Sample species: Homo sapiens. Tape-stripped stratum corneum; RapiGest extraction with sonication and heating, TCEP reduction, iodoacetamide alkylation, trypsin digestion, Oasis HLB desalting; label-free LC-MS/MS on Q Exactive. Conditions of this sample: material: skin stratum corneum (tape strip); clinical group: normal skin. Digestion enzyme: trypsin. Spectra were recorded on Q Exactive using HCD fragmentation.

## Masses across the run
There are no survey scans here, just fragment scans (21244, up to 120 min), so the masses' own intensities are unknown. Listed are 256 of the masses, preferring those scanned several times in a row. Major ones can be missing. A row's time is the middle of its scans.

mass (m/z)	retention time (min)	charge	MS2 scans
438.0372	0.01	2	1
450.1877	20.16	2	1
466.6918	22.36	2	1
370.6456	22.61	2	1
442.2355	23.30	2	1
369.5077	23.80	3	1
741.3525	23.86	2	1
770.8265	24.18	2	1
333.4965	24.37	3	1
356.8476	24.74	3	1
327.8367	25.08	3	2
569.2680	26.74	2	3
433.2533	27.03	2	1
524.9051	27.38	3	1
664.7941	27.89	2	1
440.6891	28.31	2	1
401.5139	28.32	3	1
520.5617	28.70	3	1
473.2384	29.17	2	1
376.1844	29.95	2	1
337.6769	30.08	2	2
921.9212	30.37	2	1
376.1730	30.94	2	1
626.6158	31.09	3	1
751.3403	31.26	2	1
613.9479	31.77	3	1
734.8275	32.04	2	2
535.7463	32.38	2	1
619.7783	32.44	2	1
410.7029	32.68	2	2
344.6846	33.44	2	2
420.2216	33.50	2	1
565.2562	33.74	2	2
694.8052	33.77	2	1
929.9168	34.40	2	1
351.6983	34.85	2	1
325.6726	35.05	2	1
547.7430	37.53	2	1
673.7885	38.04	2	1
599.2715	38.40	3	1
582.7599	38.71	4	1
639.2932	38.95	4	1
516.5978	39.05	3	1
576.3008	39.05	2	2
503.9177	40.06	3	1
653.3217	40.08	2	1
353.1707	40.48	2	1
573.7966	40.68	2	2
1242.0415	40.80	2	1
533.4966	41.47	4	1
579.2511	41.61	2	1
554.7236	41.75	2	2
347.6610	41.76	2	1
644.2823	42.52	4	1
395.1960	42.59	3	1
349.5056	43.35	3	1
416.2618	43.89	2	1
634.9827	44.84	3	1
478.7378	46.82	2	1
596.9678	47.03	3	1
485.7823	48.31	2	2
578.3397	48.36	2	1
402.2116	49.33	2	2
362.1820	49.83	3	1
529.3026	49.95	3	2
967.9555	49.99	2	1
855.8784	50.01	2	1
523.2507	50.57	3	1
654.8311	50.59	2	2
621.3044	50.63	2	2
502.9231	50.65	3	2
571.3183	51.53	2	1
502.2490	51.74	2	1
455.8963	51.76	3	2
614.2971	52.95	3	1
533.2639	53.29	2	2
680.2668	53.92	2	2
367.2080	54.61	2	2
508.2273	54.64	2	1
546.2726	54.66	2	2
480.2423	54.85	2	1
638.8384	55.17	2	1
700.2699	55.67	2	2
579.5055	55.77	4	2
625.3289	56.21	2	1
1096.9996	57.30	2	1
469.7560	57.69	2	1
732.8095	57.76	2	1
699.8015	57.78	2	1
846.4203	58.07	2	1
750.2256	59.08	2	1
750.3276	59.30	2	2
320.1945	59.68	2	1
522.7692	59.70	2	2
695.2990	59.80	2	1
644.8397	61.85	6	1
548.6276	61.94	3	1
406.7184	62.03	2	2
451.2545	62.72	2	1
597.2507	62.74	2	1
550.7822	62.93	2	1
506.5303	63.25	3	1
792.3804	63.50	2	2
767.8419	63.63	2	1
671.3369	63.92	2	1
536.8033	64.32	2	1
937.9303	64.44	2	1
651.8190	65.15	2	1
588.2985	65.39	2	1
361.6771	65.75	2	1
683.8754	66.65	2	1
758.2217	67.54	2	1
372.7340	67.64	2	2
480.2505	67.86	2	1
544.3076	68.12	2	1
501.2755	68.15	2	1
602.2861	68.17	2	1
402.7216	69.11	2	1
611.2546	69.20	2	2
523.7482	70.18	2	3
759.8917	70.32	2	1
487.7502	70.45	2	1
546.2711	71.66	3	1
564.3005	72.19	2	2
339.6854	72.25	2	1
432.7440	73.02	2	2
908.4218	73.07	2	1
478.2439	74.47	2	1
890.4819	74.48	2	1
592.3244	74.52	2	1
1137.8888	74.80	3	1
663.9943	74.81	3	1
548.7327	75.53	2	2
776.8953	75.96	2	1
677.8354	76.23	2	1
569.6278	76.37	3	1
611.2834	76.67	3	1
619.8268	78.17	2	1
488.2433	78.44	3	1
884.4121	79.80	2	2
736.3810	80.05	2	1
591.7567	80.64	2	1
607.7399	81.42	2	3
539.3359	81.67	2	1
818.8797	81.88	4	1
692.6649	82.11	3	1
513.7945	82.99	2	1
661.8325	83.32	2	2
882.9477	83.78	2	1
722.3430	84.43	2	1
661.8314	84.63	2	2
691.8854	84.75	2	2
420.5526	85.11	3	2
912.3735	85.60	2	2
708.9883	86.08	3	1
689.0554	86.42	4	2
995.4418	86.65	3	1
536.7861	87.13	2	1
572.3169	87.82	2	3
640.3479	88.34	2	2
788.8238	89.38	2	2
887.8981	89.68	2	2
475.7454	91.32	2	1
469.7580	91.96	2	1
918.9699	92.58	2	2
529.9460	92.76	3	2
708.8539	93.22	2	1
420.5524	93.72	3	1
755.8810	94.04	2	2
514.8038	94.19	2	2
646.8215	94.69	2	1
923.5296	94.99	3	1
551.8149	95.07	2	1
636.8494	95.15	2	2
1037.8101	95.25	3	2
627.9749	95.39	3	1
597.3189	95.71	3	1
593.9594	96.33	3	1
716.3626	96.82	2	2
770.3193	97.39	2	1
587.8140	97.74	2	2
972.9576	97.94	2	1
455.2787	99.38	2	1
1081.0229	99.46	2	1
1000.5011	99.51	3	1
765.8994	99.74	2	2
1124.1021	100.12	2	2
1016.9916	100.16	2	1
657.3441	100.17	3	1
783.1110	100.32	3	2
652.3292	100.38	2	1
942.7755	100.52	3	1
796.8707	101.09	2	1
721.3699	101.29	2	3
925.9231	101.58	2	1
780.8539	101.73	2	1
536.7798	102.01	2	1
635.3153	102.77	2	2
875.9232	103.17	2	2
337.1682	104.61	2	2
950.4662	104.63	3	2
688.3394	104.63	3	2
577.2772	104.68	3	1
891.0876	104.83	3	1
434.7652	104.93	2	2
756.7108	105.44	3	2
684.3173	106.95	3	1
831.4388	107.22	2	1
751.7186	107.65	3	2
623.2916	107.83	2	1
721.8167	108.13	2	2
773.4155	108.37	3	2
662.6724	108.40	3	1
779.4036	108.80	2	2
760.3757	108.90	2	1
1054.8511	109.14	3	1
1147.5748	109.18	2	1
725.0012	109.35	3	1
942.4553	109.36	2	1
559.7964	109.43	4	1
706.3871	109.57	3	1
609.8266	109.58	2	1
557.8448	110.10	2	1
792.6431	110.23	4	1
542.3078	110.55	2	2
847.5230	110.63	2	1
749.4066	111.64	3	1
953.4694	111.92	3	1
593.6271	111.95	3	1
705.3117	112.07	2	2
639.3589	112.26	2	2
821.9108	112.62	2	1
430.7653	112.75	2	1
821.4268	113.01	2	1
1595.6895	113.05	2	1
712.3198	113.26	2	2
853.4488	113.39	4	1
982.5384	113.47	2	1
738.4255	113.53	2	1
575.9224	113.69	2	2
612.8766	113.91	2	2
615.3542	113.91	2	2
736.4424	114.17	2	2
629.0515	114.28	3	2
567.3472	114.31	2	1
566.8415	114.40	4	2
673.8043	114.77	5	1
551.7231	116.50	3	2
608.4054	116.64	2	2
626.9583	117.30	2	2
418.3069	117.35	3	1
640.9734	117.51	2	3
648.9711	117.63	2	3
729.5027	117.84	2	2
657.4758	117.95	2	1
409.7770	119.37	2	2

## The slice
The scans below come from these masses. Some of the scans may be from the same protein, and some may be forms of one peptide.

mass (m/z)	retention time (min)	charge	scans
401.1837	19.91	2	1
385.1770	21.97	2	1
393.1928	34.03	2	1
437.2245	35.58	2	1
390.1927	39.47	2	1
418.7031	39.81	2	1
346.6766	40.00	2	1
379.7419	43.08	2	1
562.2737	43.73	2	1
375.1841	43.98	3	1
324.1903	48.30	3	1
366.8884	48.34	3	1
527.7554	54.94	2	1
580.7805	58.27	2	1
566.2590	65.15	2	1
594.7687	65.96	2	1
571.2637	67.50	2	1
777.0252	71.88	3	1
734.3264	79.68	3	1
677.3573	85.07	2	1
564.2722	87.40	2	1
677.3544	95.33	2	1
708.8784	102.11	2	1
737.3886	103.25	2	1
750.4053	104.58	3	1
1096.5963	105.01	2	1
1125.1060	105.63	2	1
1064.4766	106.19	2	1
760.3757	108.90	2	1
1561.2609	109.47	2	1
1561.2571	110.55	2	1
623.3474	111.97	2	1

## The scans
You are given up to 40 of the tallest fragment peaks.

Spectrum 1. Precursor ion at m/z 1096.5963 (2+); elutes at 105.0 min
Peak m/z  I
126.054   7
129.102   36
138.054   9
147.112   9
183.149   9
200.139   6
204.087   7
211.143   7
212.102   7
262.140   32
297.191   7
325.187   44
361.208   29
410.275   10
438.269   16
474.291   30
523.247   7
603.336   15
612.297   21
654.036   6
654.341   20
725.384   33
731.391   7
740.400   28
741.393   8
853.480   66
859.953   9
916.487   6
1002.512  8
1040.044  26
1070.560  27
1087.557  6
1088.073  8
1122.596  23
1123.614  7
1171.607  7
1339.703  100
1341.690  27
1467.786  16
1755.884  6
Peak assignments:
| m/z | ion |
|---|---|
| 129.10 | y1-H2O |
| 147.11 | y1 |
| 183.15 | a2 |
| 200.14 | int AK |
| 211.14 | b2 |
| 212.10 | int PGG |
| 262.14 | y2 |
| 297.19 | a4 |
| 325.19 | b4 |
| 361.21 | y3 |
| 410.28 | a5 |
| 438.27 | b5 |
| 474.29 | y4 |
| 603.34 | y5 |
| 654.34 | b7 |
| 725.38 | b8 |
| 731.39 | y6 |
| 853.48 | b9 |
| 859.95 | b17²⁺ |
| 916.49 | b18²⁺ |
| 1040.04 | y20²⁺ |
| 1070.56 | y9 |
| 1088.07 | precursor-NH3²⁺ |
| 1122.60 | b12 |
| 1171.61 | y10 |
| 1339.70 | y12 |
| 1467.79 | y13 |
Putative IDs:
  IPGGLSEAKPATPEIQEIVDK (high, 99%)
Source protein: Cystatin-A (CSTA, P01040)

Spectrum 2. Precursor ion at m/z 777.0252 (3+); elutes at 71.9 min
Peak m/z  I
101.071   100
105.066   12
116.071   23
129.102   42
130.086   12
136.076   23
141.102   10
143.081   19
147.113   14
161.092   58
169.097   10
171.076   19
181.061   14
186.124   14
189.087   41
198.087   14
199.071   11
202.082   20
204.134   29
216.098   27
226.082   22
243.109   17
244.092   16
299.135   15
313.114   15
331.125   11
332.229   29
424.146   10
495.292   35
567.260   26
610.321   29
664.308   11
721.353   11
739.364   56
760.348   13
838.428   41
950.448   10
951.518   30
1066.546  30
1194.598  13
Peak assignments:
| m/z | ion |
|---|---|
| 101.07 | imm. Q |
| 129.10 | y1-H2O |
| 130.09 | y1-NH3 |
| 136.08 | imm. Y |
| 147.11 | y1 |
| 161.09 | a2 |
| 171.08 | b2-H2O |
| 189.09 | b2 |
| 198.09 | int SQ-H2O |
| 202.08 | int NS |
| 216.10 | int SQ |
| 243.11 | int QN |
| 244.09 | int QD |
| 299.14 | b3-H2O |
| 313.11 | int NSE-H2O |
| 331.13 | int NSE |
| 332.23 | y2 |
| 495.29 | y3 |
| 610.32 | y4 |
| 721.35 | y5-H2O |
| 739.36 | y5 |
| 760.35 | b7 |
| 838.43 | y6 |
| 951.52 | y7 |
| 1066.55 | y8 |
| 1194.60 | y9 |
Putative IDs:
  TSQNSELNNM(+15.99)QDLVEDYK(+57.02)K (medium, 70%)
Source protein: Keratin, type II cytoskeletal 2 epidermal (KRT2, P35908) (or a close relative), if the peptide is right

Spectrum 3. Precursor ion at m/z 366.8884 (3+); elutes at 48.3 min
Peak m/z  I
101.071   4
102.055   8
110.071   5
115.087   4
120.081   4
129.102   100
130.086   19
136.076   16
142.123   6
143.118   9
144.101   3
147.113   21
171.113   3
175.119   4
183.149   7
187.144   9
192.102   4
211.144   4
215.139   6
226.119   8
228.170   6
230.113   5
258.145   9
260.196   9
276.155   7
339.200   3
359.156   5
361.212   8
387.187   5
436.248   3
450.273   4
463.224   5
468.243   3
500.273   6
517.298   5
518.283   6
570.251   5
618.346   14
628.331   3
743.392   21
Peak assignments:
| m/z | ion |
|---|---|
| 101.07 | imm. Q |
| 102.06 | imm. E |
| 129.10 | y1-H2O |
| 130.09 | y1-NH3 |
| 147.11 | y1 |
| 211.14 | b2-NH3 |
| 228.17 | b2 |
| 258.15 | y2-H2O |
| 276.16 | y2 |
| 339.20 | int PQL |
| 361.21 | precursor-NH3³⁺ |
| 387.19 | y3-H2O |
| 436.25 | y7²⁺ |
| 468.24 | int PQLE |
| 500.27 | y4-H2O |
| 518.28 | y4 |
| 628.33 | y5-H2O |
| 743.39 | y6 |
Putative IDs:
  KVKPQLEEK (high, 99%)
Source protein: Cystatin-A (CSTA, P01040)

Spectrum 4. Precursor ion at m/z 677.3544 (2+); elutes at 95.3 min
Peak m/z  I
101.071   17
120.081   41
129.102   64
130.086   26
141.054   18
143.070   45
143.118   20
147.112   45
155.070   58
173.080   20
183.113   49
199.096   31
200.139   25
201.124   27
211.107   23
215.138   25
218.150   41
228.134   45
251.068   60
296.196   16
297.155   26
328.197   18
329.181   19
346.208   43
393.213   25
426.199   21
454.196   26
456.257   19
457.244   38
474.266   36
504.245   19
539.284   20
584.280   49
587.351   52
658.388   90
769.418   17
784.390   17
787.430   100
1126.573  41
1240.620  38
Peak assignments:
| m/z | ion |
|---|---|
| 101.07 | imm. Q |
| 129.10 | y1-H2O |
| 130.09 | y1-NH3 |
| 147.11 | y1 |
| 200.14 | a2 |
| 201.12 | y2-NH3 |
| 211.11 | b2-NH3 |
| 218.15 | y2 |
| 228.13 | b2 |
| 297.16 | a3 |
| 328.20 | y3-H2O |
| 329.18 | y3-NH3 |
| 346.21 | y3 |
| 454.20 | int ND(-18.01)LE |
| 456.26 | y4-H2O |
| 457.24 | y4-NH3 |
| 474.27 | y4 |
| 587.35 | y5 |
| 658.39 | y6 |
| 769.42 | y7-H2O |
| 787.43 | y7 |
| 1126.57 | y10 |
| 1240.62 | y11 |
Putative IDs:
  LND(-18.01)LEEALQQAK (low, 60%)
  LNDLE(-18.01)EALQQAK (very low, 25%)
Positional isomers that this scan does not fully resolve.
Source protein: Keratin, type II cytoskeletal 2 epidermal (KRT2, P35908) (or a close relative)

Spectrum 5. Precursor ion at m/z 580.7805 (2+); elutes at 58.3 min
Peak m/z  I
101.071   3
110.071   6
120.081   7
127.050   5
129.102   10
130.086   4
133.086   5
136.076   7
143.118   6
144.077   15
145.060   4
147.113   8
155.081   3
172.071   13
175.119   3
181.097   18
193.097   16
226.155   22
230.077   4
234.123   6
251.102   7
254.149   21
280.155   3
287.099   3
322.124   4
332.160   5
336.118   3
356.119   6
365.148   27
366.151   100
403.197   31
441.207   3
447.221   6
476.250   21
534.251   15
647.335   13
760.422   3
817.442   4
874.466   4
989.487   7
Peak assignments:
| m/z | ion |
|---|---|
| 129.10 | y1-H2O |
| 130.09 | y1-NH3 |
| 144.08 | a1 |
| 147.11 | y1 |
| 172.07 | b1 |
| 287.10 | b2 |
| 647.34 | y5 |
| 760.42 | y6 |
| 874.47 | y7 |
| 989.49 | y8 |
Putative IDs:
  (+57.02)-NDNLEKENK (fairly high, 85%)
Source protein: Ankyrin repeat domain-containing protein 20B (ANKRD20A8P, Q5CZ79) (or a close relative)

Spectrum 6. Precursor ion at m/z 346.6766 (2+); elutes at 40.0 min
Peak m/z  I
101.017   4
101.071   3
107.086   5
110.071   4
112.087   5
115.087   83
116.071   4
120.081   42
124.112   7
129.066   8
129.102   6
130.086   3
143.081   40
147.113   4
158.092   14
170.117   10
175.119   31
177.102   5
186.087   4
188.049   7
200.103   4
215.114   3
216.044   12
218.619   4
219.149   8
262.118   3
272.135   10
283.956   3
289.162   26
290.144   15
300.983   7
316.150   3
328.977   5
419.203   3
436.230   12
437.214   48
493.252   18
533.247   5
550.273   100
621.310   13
Peak assignments:
| m/z | ion |
|---|---|
| 101.07 | int AG-CO |
| 112.09 | imm. R-NH3 |
| 115.09 | a2 |
| 120.08 | imm. F |
| 129.07 | int AG |
| 143.08 | b2 |
| 158.09 | y1-NH3 |
| 175.12 | y1 |
| 186.09 | int AGG |
| 200.10 | b3 |
| 215.11 | y2-NH3 |
| 218.62 | y4²⁺ |
| 262.12 | int GGF |
| 272.14 | y3-NH3 |
| 289.16 | y3 |
| 419.20 | y4-NH3 |
| 436.23 | y4 |
| 493.25 | y5 |
| 533.25 | y6-NH3 |
| 550.27 | y6 |
| 621.31 | y7 |
Putative IDs:
  AAGGFGGR (high, 99%)
Source protein: Keratin, type II cytoskeletal 2 epidermal (KRT2, P35908) (or a close relative)

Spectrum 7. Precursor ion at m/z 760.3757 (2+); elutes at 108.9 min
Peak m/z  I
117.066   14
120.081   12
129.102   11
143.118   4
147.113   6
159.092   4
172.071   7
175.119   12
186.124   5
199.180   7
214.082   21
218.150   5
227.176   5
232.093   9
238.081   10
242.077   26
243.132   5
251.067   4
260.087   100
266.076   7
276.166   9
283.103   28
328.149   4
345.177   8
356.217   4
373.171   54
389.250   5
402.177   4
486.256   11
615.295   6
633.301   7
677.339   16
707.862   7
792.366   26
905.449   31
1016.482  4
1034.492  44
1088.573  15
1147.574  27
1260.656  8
Peak assignments:
| m/z | ion |
|---|---|
| 117.07 | a1 |
| 175.12 | y1 |
| 199.18 | int LL-CO |
| 227.18 | int LL |
| 232.09 | a2 |
| 242.08 | b2-H2O |
| 243.13 | int LE |
| 260.09 | b2 |
| 276.17 | y2 |
| 345.18 | a3 |
| 356.22 | int LLE |
| 373.17 | b3 |
| 389.25 | y3 |
| 402.18 | int C(+57.02)QL |
| 486.26 | b4 |
| 615.30 | b5 |
| 677.34 | y5 |
| 792.37 | y6 |
| 905.45 | y7 |
| 1016.48 | y8-H2O |
| 1034.49 | y8 |
| 1147.57 | y9 |
| 1260.66 | y10 |
Putative IDs:
  (+57.02)-SDLLELDC(+57.02)QLTR (medium, 75%)
Source protein: Lysophospholipase D GDPD3 (GDPD3, Q7L5L3), if the peptide is right

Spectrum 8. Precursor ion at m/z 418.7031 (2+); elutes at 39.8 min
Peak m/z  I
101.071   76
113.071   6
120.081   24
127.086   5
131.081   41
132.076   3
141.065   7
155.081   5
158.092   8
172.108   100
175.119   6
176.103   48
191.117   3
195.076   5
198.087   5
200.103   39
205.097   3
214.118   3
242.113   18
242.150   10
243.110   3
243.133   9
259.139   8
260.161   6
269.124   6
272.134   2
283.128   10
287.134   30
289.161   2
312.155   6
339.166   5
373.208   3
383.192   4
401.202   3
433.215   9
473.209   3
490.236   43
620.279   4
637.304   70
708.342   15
Peak assignments:
| m/z | ion |
|---|---|
| 101.07 | a1 |
| 120.08 | imm. F |
| 158.09 | y1-NH3 |
| 172.11 | a2 |
| 175.12 | y1 |
| 200.10 | b2 |
| 205.10 | int FG |
| 272.13 | y3-NH3 |
| 289.16 | y3 |
| 433.22 | y5 |
| 473.21 | y6-NH3 |
| 490.24 | y6 |
| 620.28 | y7-NH3 |
| 637.30 | y7 |
| 708.34 | y8 |
Putative IDs:
  (+57.02)-AAFGGSGGR (medium, 70%)
Source protein: Keratin, type II cytoskeletal 2 epidermal (KRT2, P35908) (or a close relative), if the peptide is right

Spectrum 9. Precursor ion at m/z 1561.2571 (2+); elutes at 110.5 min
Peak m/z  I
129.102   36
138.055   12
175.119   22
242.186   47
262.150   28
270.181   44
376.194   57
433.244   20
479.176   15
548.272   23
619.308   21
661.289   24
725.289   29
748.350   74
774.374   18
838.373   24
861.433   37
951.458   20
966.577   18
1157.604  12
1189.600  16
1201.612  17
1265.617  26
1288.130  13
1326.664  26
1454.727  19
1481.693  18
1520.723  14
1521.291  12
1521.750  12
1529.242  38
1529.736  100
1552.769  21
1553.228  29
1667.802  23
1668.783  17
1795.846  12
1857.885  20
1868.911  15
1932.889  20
Peak assignments:
| m/z | ion |
|---|---|
| 129.10 | a1 |
| 175.12 | y1 |
| 242.19 | a2 |
| 262.15 | y2 |
| 270.18 | b2 |
| 376.19 | y3 |
| 433.24 | b3 |
| 479.18 | int YDAE |
| 548.27 | b4 |
| 619.31 | b5 |
| 661.29 | y6-CH4SO |
| 725.29 | y6 |
| 748.35 | b6 |
| 774.37 | y7-CH4SO |
| 838.37 | y7 |
| 861.43 | b7 |
| 951.46 | y8 |
| 1189.60 | b10 |
| 1201.61 | y11-CH4SO |
| 1265.62 | y11 |
| 1326.66 | b11 |
| 1454.73 | b12 |
| 1481.69 | y13 |
| 1667.80 | y15 |
| 1795.85 | y16 |
| 1868.91 | y17-CH4SO |
| 1932.89 | y17 |
Putative IDs:
  (+57.02)-VLYDAEISQIHQSVTDTNVILSM(+15.99)DNSR (medium, 75%)
Source protein: Keratin, type II cytoskeletal 2 epidermal (KRT2, P35908) (or a close relative), if the peptide is right

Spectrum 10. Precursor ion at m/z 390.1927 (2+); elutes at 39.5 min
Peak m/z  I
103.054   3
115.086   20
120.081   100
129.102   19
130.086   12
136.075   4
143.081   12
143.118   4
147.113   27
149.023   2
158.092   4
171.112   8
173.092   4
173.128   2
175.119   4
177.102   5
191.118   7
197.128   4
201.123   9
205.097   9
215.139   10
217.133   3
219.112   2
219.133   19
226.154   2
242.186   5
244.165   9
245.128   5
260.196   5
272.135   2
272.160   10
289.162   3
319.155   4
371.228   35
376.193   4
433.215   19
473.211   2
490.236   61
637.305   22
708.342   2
Peak assignments:
| m/z | ion |
|---|---|
| 115.09 | a2 |
| 120.08 | imm. F |
| 143.08 | b2 |
| 158.09 | y1-NH3 |
| 175.12 | y1 |
| 177.10 | int FG-CO |
| 191.12 | int AF-CO |
| 205.10 | int FG |
| 219.11 | int AF |
| 289.16 | y3 |
| 319.16 | y7²⁺ |
| 376.19 | y4 |
| 433.22 | y5 |
| 473.21 | b6-H2O |
| 490.24 | y6 |
| 637.31 | y7 |
| 708.34 | y8 |
Putative IDs:
  AAFGGSGGR (high, 99%)
Source protein: Keratin, type II cytoskeletal 2 epidermal (KRT2, P35908) (or a close relative)

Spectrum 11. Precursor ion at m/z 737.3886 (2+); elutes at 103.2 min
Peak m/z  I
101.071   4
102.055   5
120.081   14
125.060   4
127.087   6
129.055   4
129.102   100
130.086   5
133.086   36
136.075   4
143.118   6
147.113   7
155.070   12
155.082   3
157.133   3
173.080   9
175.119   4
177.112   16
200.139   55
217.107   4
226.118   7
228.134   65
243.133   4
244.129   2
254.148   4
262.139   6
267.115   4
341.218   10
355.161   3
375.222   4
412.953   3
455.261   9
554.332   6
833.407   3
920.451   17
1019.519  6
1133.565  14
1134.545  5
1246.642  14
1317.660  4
Peak assignments:
| m/z | ion |
|---|---|
| 129.10 | a1 |
| 130.09 | y1-NH3 |
| 147.11 | y1 |
| 200.14 | a2 |
| 228.13 | b2 |
| 244.13 | y2-H2O |
| 262.14 | y2 |
| 341.22 | b3 |
| 375.22 | y3 |
| 455.26 | b4 |
| 554.33 | b5 |
| 920.45 | y8 |
| 1019.52 | y9 |
| 1133.57 | y10 |
| 1246.64 | y11 |
Putative IDs:
  (+57.02)-VALNVSC(+57.02)ANLLDK (medium, 70%)
Source protein: Copine-3 (CPNE3, O75131), if the peptide is right

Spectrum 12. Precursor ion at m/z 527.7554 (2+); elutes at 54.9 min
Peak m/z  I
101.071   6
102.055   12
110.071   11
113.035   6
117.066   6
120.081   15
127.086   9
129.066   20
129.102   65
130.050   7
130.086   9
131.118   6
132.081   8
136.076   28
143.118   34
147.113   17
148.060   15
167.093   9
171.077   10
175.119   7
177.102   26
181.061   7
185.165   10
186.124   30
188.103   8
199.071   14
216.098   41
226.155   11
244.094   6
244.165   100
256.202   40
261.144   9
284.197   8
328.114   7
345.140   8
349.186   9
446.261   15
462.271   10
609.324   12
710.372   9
Peak assignments:
| m/z | ion |
|---|---|
| 102.06 | imm. E |
| 130.05 | y1-H2O |
| 136.08 | imm. Y |
| 148.06 | y1 |
| 188.10 | a2 |
| 199.07 | b2-NH3 |
| 216.10 | b2 |
| 261.14 | y2 |
| 328.11 | b3-NH3 |
| 345.14 | b3 |
| 349.19 | int YGK |
| 446.26 | y4 |
| 462.27 | int YGKL |
| 609.32 | y5 |
| 710.37 | y6 |
Putative IDs:
  TNETYGKLE (high, 99%)
Source protein: Cystatin-A (CSTA, P01040)

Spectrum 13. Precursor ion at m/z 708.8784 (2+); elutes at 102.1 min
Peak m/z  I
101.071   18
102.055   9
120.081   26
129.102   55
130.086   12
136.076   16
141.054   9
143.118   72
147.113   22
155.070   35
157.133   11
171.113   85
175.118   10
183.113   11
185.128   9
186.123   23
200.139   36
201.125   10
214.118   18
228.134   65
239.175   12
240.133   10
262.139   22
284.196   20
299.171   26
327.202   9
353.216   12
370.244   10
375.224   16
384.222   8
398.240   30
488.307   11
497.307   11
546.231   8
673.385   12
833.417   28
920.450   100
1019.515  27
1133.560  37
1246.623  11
Peak assignments:
| m/z | ion |
|---|---|
| 129.10 | y1-H2O |
| 130.09 | y1-NH3 |
| 143.12 | a2 |
| 147.11 | y1 |
| 157.13 | int AL-CO |
| 171.11 | b2 |
| 185.13 | int AL |
| 186.12 | int NV-CO |
| 200.14 | int LN-CO |
| 214.12 | int NV |
| 228.13 | int LN |
| 262.14 | y2 |
| 284.20 | b3 |
| 299.17 | int ALN |
| 327.20 | int LNV |
| 370.24 | a4 |
| 375.22 | y3 |
| 398.24 | b4 |
| 488.31 | y4 |
| 497.31 | b5 |
| 673.39 | y6 |
| 833.42 | y7 |
| 920.45 | y8 |
| 1019.52 | y9 |
| 1133.56 | y10 |
Putative IDs:
  VALNVSC(+57.02)ANLLDK (high, 99%)
Source protein: Copine-3 (CPNE3, O75131)

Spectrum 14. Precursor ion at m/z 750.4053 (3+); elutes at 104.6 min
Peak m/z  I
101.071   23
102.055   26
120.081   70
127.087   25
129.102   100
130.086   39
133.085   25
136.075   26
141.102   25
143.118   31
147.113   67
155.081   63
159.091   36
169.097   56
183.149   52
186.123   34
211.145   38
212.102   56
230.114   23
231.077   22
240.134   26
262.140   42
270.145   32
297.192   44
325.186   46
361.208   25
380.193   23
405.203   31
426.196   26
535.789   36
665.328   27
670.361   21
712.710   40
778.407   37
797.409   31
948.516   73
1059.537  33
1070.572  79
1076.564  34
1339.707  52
Peak assignments:
| m/z | ion |
|---|---|
| 101.07 | imm. Q |
| 102.06 | imm. E |
| 129.10 | y1-H2O |
| 130.09 | y1-NH3 |
| 143.12 | a1 |
| 147.11 | y1 |
| 212.10 | int PGG |
| 262.14 | y2 |
| 270.15 | int PAT |
| 297.19 | a3 |
| 325.19 | b3 |
| 361.21 | y3 |
| 535.79 | y9²⁺ |
| 670.36 | y12²⁺ |
| 1070.57 | y9 |
| 1339.71 | y12 |
Putative IDs:
  (+57.02)-IPGGLSEAKPATPEIQEIVDK (very low, 20%)
  IPGGLSE(+57.02)AKPATPEIQEIVDK (very low, 15%)
Positional isomers that this scan does not fully resolve.
Source protein: Cystatin-A (CSTA, P01040), if the peptide is right

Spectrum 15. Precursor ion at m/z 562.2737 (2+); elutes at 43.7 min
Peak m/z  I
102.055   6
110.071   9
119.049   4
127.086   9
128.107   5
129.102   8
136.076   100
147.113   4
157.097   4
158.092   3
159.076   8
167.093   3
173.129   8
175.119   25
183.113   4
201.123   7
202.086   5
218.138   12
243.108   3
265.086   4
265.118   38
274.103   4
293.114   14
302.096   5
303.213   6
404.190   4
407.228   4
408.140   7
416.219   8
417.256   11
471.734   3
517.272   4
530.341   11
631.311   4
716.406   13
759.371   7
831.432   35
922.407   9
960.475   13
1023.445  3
Peak assignments:
| m/z | ion |
|---|---|
| 102.06 | imm. E |
| 136.08 | imm. Y |
| 158.09 | y1-NH3 |
| 175.12 | y1 |
| 265.12 | a2 |
| 274.10 | int DE(+57.02)-CO |
| 293.11 | b2 |
| 302.10 | int DE(+57.02) |
| 303.21 | y2 |
| 408.14 | b3 |
| 416.22 | y6²⁺ |
| 417.26 | y3 |
| 471.73 | y7-H2O²⁺ |
| 530.34 | y4 |
| 716.41 | y5 |
| 831.43 | y6 |
| 960.48 | y7 |
Putative IDs:
  YEDE(+57.02)INKR (fairly high, 90%)
Source protein: Keratin, type II cytoskeletal 2 epidermal (KRT2, P35908) (or a close relative)

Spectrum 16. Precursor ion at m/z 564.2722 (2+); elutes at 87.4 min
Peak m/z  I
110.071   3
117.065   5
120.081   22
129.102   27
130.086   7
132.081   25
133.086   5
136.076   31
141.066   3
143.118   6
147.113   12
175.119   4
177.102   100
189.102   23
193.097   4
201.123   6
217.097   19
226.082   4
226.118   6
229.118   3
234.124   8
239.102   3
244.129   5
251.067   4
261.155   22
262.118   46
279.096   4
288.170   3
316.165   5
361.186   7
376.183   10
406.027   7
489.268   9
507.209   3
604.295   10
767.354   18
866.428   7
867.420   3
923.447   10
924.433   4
Peak assignments:
| m/z | ion |
|---|---|
| 120.08 | imm. F |
| 129.10 | y1-H2O |
| 130.09 | y1-NH3 |
| 136.08 | imm. Y |
| 147.11 | y1 |
| 177.10 | a1 |
| 201.12 | int DI-CO |
| 229.12 | int DI |
| 234.12 | a2 |
| 244.13 | y2-NH3 |
| 261.16 | y2 |
| 262.12 | b2 |
| 279.10 | int YD |
| 361.19 | b3 |
| 376.18 | y3 |
| 489.27 | y4 |
| 507.21 | int YDID |
| 604.30 | y5 |
| 767.35 | y6 |
| 866.43 | y7 |
| 923.45 | y8 |
Putative IDs:
  (+57.02)-FGVYDIDNK (fairly high, 85%)
Source protein: Copine-3 (CPNE3, O75131)

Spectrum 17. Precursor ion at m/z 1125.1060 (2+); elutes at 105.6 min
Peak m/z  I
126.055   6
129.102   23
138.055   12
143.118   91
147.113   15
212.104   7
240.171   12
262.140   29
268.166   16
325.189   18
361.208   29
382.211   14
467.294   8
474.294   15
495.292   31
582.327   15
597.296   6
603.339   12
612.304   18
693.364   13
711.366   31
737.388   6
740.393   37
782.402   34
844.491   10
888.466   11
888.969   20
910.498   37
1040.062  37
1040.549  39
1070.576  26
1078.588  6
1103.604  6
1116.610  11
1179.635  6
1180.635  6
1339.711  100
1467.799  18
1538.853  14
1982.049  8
Compared with scan 1, this peptide measures about 57.02 Da heavier. The peaks in common include scan 1's y2, y3, y4, y5, y9, y12, y13 and y20²⁺. Shifted by that mass: that scan's b2 to 268.17, b4 to 382.21, b5 to 495.29, b7 to 711.37, b8 to 782.40.
Peak assignments:
| m/z | ion |
|---|---|
| 129.10 | y1-H2O |
| 143.12 | a1 |
| 147.11 | y1 |
| 212.10 | int PGG |
| 240.17 | a2 |
| 262.14 | y2 |
| 268.17 | b2 |
| 325.19 | b3 |
| 361.21 | y3 |
| 382.21 | b4 |
| 474.29 | y4 |
| 495.29 | b5 |
| 582.33 | b6 |
| 603.34 | y5 |
| 693.36 | b7-H2O |
| 711.37 | b7 |
| 782.40 | b8 |
| 844.49 | y7 |
| 888.47 | b17²⁺ |
| 888.97 | b17²⁺+i |
| 910.50 | b9 |
| 1040.06 | y20²⁺ |
| 1070.58 | y9 |
| 1078.59 | b11 |
| 1116.61 | precursor-NH3²⁺ |
| 1179.64 | b12 |
| 1180.64 | b12+i |
| 1339.71 | y12 |
| 1467.80 | y13 |
| 1538.85 | y14 |
| 1982.05 | y19 |
Putative IDs:
  (+57.02)-IPGGLSEAKPATPEIQEIVDK (fairly high, 85%)
Source protein: Cystatin-A (CSTA, P01040)

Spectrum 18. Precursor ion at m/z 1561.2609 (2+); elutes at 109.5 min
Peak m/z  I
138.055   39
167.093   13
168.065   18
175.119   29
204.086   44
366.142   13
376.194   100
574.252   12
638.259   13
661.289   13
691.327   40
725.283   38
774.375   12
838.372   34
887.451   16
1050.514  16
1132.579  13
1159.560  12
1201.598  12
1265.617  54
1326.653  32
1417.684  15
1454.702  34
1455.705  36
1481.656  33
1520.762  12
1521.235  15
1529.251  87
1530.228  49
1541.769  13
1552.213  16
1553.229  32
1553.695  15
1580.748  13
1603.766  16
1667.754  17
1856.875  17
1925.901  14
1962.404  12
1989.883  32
Peak assignments:
| m/z | ion |
|---|---|
| 175.12 | y1 |
| 376.19 | y3 |
| 574.25 | y5-CH4SO |
| 638.26 | y5 |
| 661.29 | y6-CH4SO |
| 691.33 | b6 |
| 725.28 | y6 |
| 774.38 | y7-CH4SO |
| 838.37 | y7 |
| 887.45 | y8-CH4SO |
| 1050.51 | y9 |
| 1132.58 | b10 |
| 1159.56 | y20²⁺ |
| 1265.62 | y11 |
| 1326.65 | b11 |
| 1417.68 | y13-CH4SO |
| 1454.70 | b12 |
| 1455.71 | b12+i |
| 1529.25 | precursor-CH4SO²⁺ |
| 1541.77 | b13 |
| 1580.75 | y14 |
| 1856.88 | b16 |
Putative IDs:
  VLYDAEISQIH(+57.02)QSVTDTNVILSM(+15.99)DNSR (fairly high, 90%)
Source protein: Keratin, type II cytoskeletal 2 epidermal (KRT2, P35908) (or a close relative)

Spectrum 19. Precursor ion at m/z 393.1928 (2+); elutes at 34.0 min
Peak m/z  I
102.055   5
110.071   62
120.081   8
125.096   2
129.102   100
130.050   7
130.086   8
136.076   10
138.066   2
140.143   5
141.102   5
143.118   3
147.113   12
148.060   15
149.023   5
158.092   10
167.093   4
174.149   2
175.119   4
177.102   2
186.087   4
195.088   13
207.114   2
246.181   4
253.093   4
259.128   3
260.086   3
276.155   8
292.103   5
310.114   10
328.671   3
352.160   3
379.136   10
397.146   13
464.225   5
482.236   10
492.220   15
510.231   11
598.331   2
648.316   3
Peak assignments:
| m/z | ion |
|---|---|
| 102.06 | imm. E |
| 110.07 | imm. H |
| 130.05 | y1-H2O |
| 148.06 | y1 |
| 167.09 | a2 |
| 195.09 | b2 |
| 259.13 | y2-NH3 |
| 260.09 | int GDS |
| 276.16 | y2 |
| 292.10 | b3-H2O |
| 310.11 | b3 |
| 379.14 | b4-H2O |
| 397.15 | b4 |
| 482.24 | a5 |
| 492.22 | b5-H2O |
| 510.23 | b5 |
| 648.32 | y6 |
Putative IDs:
  HGDSLKE (high, 99%)
Source protein: Keratin, type II cytoskeletal 2 epidermal (KRT2, P35908) (or a close relative)

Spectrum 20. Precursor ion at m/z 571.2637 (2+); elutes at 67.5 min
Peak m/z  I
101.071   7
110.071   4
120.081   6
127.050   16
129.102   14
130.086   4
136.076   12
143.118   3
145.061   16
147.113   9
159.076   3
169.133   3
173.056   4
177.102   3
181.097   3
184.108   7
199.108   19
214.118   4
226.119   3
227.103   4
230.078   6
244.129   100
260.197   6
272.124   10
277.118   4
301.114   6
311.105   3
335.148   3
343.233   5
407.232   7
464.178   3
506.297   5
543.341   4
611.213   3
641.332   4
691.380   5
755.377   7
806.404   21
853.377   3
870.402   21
Peak assignments:
| m/z | ion |
|---|---|
| 129.10 | y1-H2O |
| 130.09 | y1-NH3 |
| 136.08 | imm. Y |
| 145.06 | a1 |
| 147.11 | y1 |
| 173.06 | b1 |
| 230.08 | int DN |
| 244.13 | a2 |
| 260.20 | y2 |
| 272.12 | b2 |
| 301.11 | int DNA |
| 311.11 | int YM(+15.99) |
| 343.23 | y3-CH4SO |
| 407.23 | y3 |
| 464.18 | int DNAY |
| 506.30 | y4-CH4SO |
| 641.33 | y5 |
| 691.38 | y6-CH4SO |
| 755.38 | y6 |
| 806.40 | y7-CH4SO |
| 853.38 | y7-NH3 |
| 870.40 | y7 |
Putative IDs:
  (+57.02)-DVDNAYM(+15.99)IK (medium, 80%)
  D(+57.02)VDNAYM(+15.99)IK (very low, 5%)
Positional isomers that this scan does not fully resolve.
Source protein: Keratin, type II cytoskeletal 2 epidermal (KRT2, P35908) (or a close relative)

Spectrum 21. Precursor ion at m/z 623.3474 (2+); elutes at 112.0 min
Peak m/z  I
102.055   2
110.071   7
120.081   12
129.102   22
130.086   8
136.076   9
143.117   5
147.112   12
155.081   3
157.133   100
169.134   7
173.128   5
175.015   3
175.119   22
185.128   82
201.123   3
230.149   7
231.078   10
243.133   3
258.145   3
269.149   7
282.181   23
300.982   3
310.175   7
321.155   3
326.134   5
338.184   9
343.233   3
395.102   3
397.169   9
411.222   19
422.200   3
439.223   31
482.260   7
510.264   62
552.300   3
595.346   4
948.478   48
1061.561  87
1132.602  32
Peak assignments:
| m/z | ion |
|---|---|
| 102.06 | imm. E |
| 136.08 | imm. Y |
| 157.13 | a2 |
| 175.12 | y1 |
| 185.13 | b2 |
| 243.13 | int EI |
| 310.18 | int LD(-18.01)V |
| 321.16 | y2-NH3 |
| 326.13 | int D(-18.01)VE |
| 338.18 | y2 |
| 422.20 | y3-NH3 |
| 510.26 | y4 |
| 948.48 | y8 |
| 1061.56 | y9 |
| 1132.60 | y10 |
Putative IDs:
  LALD(-18.01)VEIATYR (medium, 65%)
  LALDVE(-18.01)IATYR (very low, 20%)
Positional isomers that this scan does not fully resolve.
Source protein: Keratin, type II cytoskeletal 2 epidermal (KRT2, P35908) (or a close relative)

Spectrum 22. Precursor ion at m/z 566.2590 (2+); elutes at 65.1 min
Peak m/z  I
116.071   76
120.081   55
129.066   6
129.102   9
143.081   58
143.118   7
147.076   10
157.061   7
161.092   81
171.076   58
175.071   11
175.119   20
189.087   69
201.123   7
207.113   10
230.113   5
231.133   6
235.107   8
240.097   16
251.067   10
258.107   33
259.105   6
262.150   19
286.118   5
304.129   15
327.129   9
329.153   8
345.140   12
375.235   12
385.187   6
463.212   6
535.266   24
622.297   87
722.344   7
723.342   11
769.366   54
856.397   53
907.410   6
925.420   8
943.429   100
Peak assignments:
| m/z | ion |
|---|---|
| 120.08 | imm. F |
| 147.08 | int SS-CO |
| 157.06 | int SS-H2O |
| 161.09 | a2 |
| 171.08 | b2-H2O |
| 175.07 | int SS |
| 175.12 | y1 |
| 189.09 | b2 |
| 201.12 | int LS |
| 207.11 | int SF-CO |
| 235.11 | int SF |
| 258.11 | b3-H2O |
| 262.15 | y2 |
| 345.14 | b4-H2O |
| 375.24 | y3 |
| 385.19 | y6²⁺ |
| 463.21 | y8-H2O²⁺ |
| 535.27 | y4 |
| 622.30 | y5 |
| 769.37 | y6 |
| 856.40 | y7 |
| 925.42 | y8-H2O |
| 943.43 | y8 |
Putative IDs:
  STSSFSC(+57.02)LSR (high, 99%)
Source protein: Keratin, type II cytoskeletal 2 epidermal (KRT2, P35908) (or a close relative)

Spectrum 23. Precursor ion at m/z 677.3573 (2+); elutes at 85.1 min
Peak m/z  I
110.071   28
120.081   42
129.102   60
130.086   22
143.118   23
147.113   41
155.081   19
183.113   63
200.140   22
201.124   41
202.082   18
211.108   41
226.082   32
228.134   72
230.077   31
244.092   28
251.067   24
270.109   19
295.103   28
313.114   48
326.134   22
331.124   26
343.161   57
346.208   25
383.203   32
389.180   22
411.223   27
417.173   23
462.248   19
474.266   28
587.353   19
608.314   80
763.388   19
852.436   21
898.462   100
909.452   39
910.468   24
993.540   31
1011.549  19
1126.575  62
Peak assignments:
| m/z | ion |
|---|---|
| 129.10 | y1-H2O |
| 130.09 | y1-NH3 |
| 147.11 | y1 |
| 200.14 | a2 |
| 201.12 | y2-NH3 |
| 202.08 | int ND-CO |
| 211.11 | b2-NH3 |
| 228.13 | b2 |
| 230.08 | int ND |
| 326.13 | b3-NH3 |
| 343.16 | b3 |
| 346.21 | y3 |
| 474.27 | y4 |
| 587.35 | y5 |
| 898.46 | y8 |
| 993.54 | y9-H2O |
| 1011.55 | y9 |
| 1126.58 | y10 |
Putative IDs:
  LNDLE(-18.01)EALQQAK (low, 45%)
  LNDLEE(-18.01)ALQQAK (low, 45%)
Positional isomers that this scan does not fully resolve.
Source protein: Keratin, type II cytoskeletal 2 epidermal (KRT2, P35908) (or a close relative)

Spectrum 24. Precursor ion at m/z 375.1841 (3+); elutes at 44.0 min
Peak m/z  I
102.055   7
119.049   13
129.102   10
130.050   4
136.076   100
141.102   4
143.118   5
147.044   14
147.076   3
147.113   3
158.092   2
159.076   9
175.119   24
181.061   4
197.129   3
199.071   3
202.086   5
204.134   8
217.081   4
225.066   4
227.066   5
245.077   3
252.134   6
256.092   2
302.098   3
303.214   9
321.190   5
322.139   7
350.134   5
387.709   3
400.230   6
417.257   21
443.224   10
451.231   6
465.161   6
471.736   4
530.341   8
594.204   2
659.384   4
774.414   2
Same neutral mass as scan 15, at another charge and at about the same time. A modification may sit on another residue here, which would move the fragments between the two sites. Recurring here: that scan's y1, y2, y3 and y4.
Peak assignments:
| m/z | ion |
|---|---|
| 102.06 | imm. E |
| 136.08 | imm. Y |
| 158.09 | y1-NH3 |
| 175.12 | y1 |
| 217.08 | int ED-CO |
| 227.07 | int ED-H2O |
| 245.08 | int ED |
| 303.21 | y2 |
| 321.19 | y5-H2O²⁺ |
| 322.14 | a2 |
| 350.13 | b2 |
| 387.71 | y6²⁺ |
| 400.23 | y3-NH3 |
| 417.26 | y3 |
| 443.22 | y7-H2O²⁺ |
| 465.16 | b3 |
| 530.34 | y4 |
| 594.20 | b4 |
| 659.38 | y5 |
| 774.41 | y6 |
Putative IDs:
  (+57.02)-YEDEINKR (medium, 70%)
  YE(+57.02)DEINKR (very low, 5%)
Positional isomers that this scan does not fully resolve.
Source protein: Keratin, type II cytoskeletal 2 epidermal (KRT2, P35908) (or a close relative), if the peptide is right

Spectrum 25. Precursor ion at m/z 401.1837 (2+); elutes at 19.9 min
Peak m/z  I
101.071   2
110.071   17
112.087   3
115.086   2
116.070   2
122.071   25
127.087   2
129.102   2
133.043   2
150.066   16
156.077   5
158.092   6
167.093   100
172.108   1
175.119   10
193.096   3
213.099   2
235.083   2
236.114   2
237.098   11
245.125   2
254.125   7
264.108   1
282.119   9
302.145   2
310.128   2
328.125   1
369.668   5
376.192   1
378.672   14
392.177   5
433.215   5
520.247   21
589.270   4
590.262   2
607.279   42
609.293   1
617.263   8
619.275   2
Peak assignments:
| m/z | ion |
|---|---|
| 110.07 | imm. H |
| 112.09 | imm. R-NH3 |
| 158.09 | y1-NH3 |
| 167.09 | a1 |
| 175.12 | y1 |
| 245.13 | y2-NH3 |
| 254.13 | a2 |
| 264.11 | b2-H2O |
| 282.12 | b2 |
| 302.15 | y3-NH3 |
| 376.19 | y4 |
| 392.18 | precursor-H2O²⁺ |
| 433.22 | y5 |
| 520.25 | y6 |
| 589.27 | y7-H2O |
| 607.28 | y7 |
Putative IDs:
  (+57.02)-HSSGGGSR (low, 60%)
  H(+57.02)SSGGGSR (very low, 30%)
Positional isomers that this scan does not fully resolve.
Source protein: Keratin, type II cytoskeletal 2 epidermal (KRT2, P35908) (or a close relative)

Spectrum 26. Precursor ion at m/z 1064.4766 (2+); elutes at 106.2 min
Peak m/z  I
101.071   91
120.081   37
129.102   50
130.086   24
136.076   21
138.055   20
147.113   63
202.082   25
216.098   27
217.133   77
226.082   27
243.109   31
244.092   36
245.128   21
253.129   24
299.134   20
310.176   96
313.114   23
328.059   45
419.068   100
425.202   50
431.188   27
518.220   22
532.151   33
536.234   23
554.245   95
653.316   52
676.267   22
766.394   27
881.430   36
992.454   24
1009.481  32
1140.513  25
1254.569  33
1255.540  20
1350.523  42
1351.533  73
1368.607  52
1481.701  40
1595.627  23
Peak assignments:
| m/z | ion |
|---|---|
| 101.07 | imm. Q |
| 129.10 | y1-H2O |
| 130.09 | y1-NH3 |
| 136.08 | imm. Y |
| 147.11 | y1 |
| 202.08 | int NS |
| 216.10 | int SQ |
| 243.11 | int QN |
| 244.09 | int QD |
| 299.13 | b3-H2O |
| 310.18 | y2 |
| 425.20 | y3 |
| 431.19 | b4 |
| 518.22 | b5 |
| 536.23 | y4-H2O |
| 554.25 | y4 |
| 653.32 | y5 |
| 766.39 | y6 |
| 881.43 | y7 |
| 992.45 | y8-NH3 |
| 1009.48 | y8 |
| 1140.51 | y9 |
| 1254.57 | y10 |
| 1368.61 | y11 |
| 1481.70 | y12 |
Putative IDs:
  TSQNSELNNMQDLVEDYK (high, 99%)
Source protein: Keratin, type II cytoskeletal 2 epidermal (KRT2, P35908) (or a close relative)

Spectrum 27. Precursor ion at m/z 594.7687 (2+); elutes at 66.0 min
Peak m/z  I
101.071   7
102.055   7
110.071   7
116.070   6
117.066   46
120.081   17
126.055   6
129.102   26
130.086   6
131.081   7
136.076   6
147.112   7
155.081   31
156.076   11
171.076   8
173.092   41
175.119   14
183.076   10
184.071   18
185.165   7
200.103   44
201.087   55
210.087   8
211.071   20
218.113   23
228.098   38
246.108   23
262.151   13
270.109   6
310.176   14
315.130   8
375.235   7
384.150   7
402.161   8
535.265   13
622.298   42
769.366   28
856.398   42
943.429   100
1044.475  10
Compared with scan 22, the neutral mass is about 57.02 Da heavier. Shared peaks include scan 22's y1, y2, y3, y4, y5, y6, y7 and y8. Shifted by that mass: that scan's b2 to 246.11.
Peak assignments:
| m/z | ion |
|---|---|
| 117.07 | a1 |
| 120.08 | imm. F |
| 175.12 | y1 |
| 218.11 | a2 |
| 228.10 | b2-H2O |
| 246.11 | b2 |
| 262.15 | y2 |
| 315.13 | b3-H2O |
| 375.24 | y3 |
| 402.16 | b4-H2O |
| 535.27 | y4 |
| 622.30 | y5 |
| 769.37 | y6 |
| 856.40 | y7 |
| 943.43 | y8 |
| 1044.48 | y9 |
Putative IDs:
  (+57.02)-STSSFSC(+57.02)LSR (fairly high, 90%)
Source protein: Keratin, type II cytoskeletal 2 epidermal (KRT2, P35908) (or a close relative)

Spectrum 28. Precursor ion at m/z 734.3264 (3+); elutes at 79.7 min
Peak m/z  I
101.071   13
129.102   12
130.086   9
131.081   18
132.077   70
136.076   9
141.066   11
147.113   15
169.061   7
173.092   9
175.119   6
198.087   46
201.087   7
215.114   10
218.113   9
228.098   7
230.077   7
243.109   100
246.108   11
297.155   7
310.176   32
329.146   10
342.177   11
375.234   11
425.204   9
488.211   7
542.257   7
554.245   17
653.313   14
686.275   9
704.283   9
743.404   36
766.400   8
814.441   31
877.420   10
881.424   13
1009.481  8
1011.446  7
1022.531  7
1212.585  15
Against scan 26, this peptide measures about 73.02 Da heavier. Shared peaks include that scan's y1, y2, y3, y4, y5, y6, y7 and y8.
Peak assignments:
| m/z | ion |
|---|---|
| 101.07 | imm. Q |
| 129.10 | y1-H2O |
| 130.09 | y1-NH3 |
| 131.08 | a1 |
| 136.08 | imm. Y |
| 147.11 | y1 |
| 218.11 | a2 |
| 228.10 | b2-H2O |
| 246.11 | b2 |
| 310.18 | y2 |
| 342.18 | int LNN |
| 425.20 | y3 |
| 488.21 | b4 |
| 554.25 | y4 |
| 653.31 | y5 |
| 686.28 | b6-H2O |
| 704.28 | b6 |
| 766.40 | y6 |
| 881.42 | y7 |
| 1009.48 | y8 |
Putative IDs:
  (+57.02)-TSQNSELNNM(+15.99)QDLVEDYK (medium, 70%)
Source protein: Keratin, type II cytoskeletal 2 epidermal (KRT2, P35908) (or a close relative), if the peptide is right

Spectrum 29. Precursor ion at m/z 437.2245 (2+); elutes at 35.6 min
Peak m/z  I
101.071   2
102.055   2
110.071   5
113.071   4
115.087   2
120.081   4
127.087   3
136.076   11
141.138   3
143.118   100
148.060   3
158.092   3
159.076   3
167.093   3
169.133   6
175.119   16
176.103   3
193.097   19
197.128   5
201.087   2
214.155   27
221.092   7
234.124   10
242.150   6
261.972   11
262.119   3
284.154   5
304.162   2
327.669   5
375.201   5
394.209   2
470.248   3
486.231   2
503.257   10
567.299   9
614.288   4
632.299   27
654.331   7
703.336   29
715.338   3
Peak assignments:
| m/z | ion |
|---|---|
| 101.07 | imm. Q |
| 102.06 | imm. E |
| 143.12 | a1 |
| 158.09 | y1-NH3 |
| 175.12 | y1 |
| 201.09 | int AE |
| 214.16 | a2 |
| 242.15 | b2 |
| 304.16 | y2 |
| 375.20 | y3 |
| 486.23 | y4-NH3 |
| 503.26 | y4 |
| 614.29 | y5-H2O |
| 632.30 | y5 |
| 703.34 | y6 |
Putative IDs:
  (+57.02)-LAEQAER (fairly high, 85%)
Source protein: 14-3-3 protein sigma (SFN, P31947) (or a close relative)

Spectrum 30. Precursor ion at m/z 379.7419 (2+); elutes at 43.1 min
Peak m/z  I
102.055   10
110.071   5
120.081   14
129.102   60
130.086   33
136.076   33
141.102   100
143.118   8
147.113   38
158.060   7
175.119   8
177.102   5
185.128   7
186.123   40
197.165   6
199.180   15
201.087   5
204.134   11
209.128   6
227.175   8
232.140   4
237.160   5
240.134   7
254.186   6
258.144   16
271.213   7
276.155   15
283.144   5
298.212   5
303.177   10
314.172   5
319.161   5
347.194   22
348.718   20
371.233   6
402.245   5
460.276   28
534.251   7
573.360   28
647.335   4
Peak assignments:
| m/z | ion |
|---|---|
| 102.06 | imm. E |
| 129.10 | y1-H2O |
| 130.09 | y1-NH3 |
| 147.11 | y1 |
| 258.14 | y2-H2O |
| 271.21 | a3 |
| 276.16 | y2 |
| 314.17 | int LAE |
| 347.19 | y3 |
| 371.23 | precursor-NH3²⁺ |
| 460.28 | y4 |
Putative IDs:
  KAVLAEK (fairly high, 95%)
Source protein: A-kinase anchor protein 11 (AKAP11, Q9UKA4)

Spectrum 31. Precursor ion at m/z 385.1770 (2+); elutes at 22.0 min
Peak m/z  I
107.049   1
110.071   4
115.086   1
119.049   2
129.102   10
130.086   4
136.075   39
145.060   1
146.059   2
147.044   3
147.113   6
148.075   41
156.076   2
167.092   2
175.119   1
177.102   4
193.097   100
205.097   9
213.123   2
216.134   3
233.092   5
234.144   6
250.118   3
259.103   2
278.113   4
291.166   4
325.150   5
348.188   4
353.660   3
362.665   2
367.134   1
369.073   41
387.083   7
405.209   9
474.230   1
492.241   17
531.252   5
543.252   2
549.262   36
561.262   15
Peak assignments:
| m/z | ion |
|---|---|
| 129.10 | y1-H2O |
| 130.09 | y1-NH3 |
| 136.08 | imm. Y |
| 145.06 | int GS |
| 147.11 | y1 |
| 193.10 | a1 |
| 216.13 | y2-H2O |
| 234.14 | y2 |
| 250.12 | a2 |
| 259.10 | int GSGG |
| 278.11 | b2 |
| 291.17 | y3 |
| 348.19 | y4 |
| 405.21 | y5 |
| 474.23 | y6-H2O |
| 492.24 | y6 |
| 531.25 | y7-H2O |
| 549.26 | y7 |
Putative IDs:
  (+57.02)-YGSGGGSK (fairly high, 85%)
Source protein: Keratin, type II cytoskeletal 2 epidermal (KRT2, P35908) (or a close relative)

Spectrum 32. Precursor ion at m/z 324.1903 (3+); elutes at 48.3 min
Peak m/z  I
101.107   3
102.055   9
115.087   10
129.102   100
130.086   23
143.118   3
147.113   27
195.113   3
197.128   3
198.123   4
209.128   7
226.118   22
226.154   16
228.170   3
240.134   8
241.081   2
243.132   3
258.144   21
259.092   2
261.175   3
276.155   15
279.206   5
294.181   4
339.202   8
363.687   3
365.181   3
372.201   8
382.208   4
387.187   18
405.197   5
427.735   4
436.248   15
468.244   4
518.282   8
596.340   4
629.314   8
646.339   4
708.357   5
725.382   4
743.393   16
Compared with scan 3, the neutral mass is about 128.09 Da lighter. Shared peaks include scan 3's y1, y2, y4, y6 and y7²⁺.
Peak assignments:
| m/z | ion |
|---|---|
| 101.11 | imm. K |
| 102.06 | imm. E |
| 129.10 | y1-H2O |
| 130.09 | y1-NH3 |
| 147.11 | y1 |
| 198.12 | int PQ-CO |
| 226.12 | int PQ |
| 226.15 | int KP |
| 228.17 | b2 |
| 241.08 | int EE-H2O |
| 243.13 | int LE |
| 258.14 | y2-H2O |
| 259.09 | int EE |
| 276.16 | y2 |
| 339.20 | b6-H2O²⁺ |
| 363.69 | y6-NH3²⁺ |
| 372.20 | y6²⁺ |
| 387.19 | y3-H2O |
| 405.20 | y3 |
| 427.74 | y7-NH3²⁺ |
| 436.25 | y7²⁺ |
| 468.24 | int PQLE |
| 518.28 | y4 |
| 629.31 | y5-NH3 |
| 646.34 | y5 |
| 725.38 | y6-H2O |
| 743.39 | y6 |
Putative IDs:
  VKPQLEEK (high, 99%)
Source protein: Cystatin-A (CSTA, P01040)

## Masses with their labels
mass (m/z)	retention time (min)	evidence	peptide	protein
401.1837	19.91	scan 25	(+57.02)-HSSGGGSR (site uncertain)	KRT2 (or a close relative)
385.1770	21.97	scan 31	(+57.02)-YGSGGGSK	KRT2 (or a close relative)
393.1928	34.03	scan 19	HGDSLKE	KRT2 (or a close relative)
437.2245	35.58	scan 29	(+57.02)-LAEQAER	SFN (or a close relative)
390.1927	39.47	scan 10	AAFGGSGGR	KRT2 (or a close relative)
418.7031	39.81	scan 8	(+57.02)-AAFGGSGGR (uncertain)	KRT2 (or a close relative), if the peptide is right
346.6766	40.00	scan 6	AAGGFGGR	KRT2 (or a close relative)
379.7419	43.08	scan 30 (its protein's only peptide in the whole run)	KAVLAEK	AKAP11 (rests on one peptide)
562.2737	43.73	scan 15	YEDE(+57.02)INKR	KRT2 (or a close relative)
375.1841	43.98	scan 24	(+57.02)-YEDEINKR (uncertain)	KRT2 (or a close relative), if the peptide is right
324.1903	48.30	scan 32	VKPQLEEK	CSTA
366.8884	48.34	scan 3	KVKPQLEEK	CSTA
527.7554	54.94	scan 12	TNETYGKLE	CSTA
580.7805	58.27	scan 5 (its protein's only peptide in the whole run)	(+57.02)-NDNLEKENK	ANKRD20A8P (or a close relative) (rests on one peptide)
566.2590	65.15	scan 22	STSSFSC(+57.02)LSR	KRT2 (or a close relative)
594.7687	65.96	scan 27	(+57.02)-STSSFSC(+57.02)LSR	KRT2 (or a close relative)
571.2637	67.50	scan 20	(+57.02)-DVDNAYM(+15.99)IK (site uncertain)	KRT2 (or a close relative)
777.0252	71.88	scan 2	TSQNSELNNM(+15.99)QDLVEDYK(+57.02)K (uncertain)	KRT2 (or a close relative), if the peptide is right
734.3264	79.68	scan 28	(+57.02)-TSQNSELNNM(+15.99)QDLVEDYK (uncertain)	KRT2 (or a close relative), if the peptide is right
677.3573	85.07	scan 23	LNDLE(-18.01)EALQQAK (site uncertain)	KRT2 (or a close relative)
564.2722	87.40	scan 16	(+57.02)-FGVYDIDNK	CPNE3
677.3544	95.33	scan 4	LND(-18.01)LEEALQQAK (site uncertain)	KRT2 (or a close relative)
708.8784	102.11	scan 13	VALNVSC(+57.02)ANLLDK	CPNE3
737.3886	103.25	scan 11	(+57.02)-VALNVSC(+57.02)ANLLDK (uncertain)	CPNE3, if the peptide is right
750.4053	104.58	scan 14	(+57.02)-IPGGLSEAKPATPEIQEIVDK (only a guess)	CSTA, if the peptide is right
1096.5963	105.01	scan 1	IPGGLSEAKPATPEIQEIVDK	CSTA
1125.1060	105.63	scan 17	(+57.02)-IPGGLSEAKPATPEIQEIVDK	CSTA
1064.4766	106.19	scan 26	TSQNSELNNMQDLVEDYK	KRT2 (or a close relative)
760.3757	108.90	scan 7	(+57.02)-SDLLELDC(+57.02)QLTR (uncertain)	GDPD3, if the peptide is right
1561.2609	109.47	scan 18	VLYDAEISQIH(+57.02)QSVTDTNVILSM(+15.99)DNSR	KRT2 (or a close relative)
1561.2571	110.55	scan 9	(+57.02)-VLYDAEISQIHQSVTDTNVILSM(+15.99)DNSR (uncertain)	KRT2 (or a close relative), if the peptide is right
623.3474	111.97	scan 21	LALD(-18.01)VEIATYR (site uncertain)	KRT2 (or a close relative)

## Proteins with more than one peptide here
- Scans 1, 3, 12, 17 and 32: 4 peptides of Cystatin-A (CSTA, P01040). These scans cover residues 2-39 of its 98 residues. Scan 14 may belong here too.
- Scans 4, 6, 10, 15, 18, 19, 20, 21, 22, 23, 25, 26, 27 and 31: 12 peptides of Keratin, type II cytoskeletal 2 epidermal (KRT2, P35908). These scans cover residues 36-45, 85-92, 248-265, 268-275, 288-296, 315-341, 385-391, 442-453, 471-481, 516-524, 573-580 and 596-603 of its 639 residues. 2 of the peptides could also come from a close relative. Scans 2, 8, 9, 24 and 28 may belong here too.
- Scans 13 and 16: 2 peptides of Copine-3 (CPNE3, O75131). These scans cover residues 9-21 and 77-85 of its 537 residues. Scan 11 may belong here too.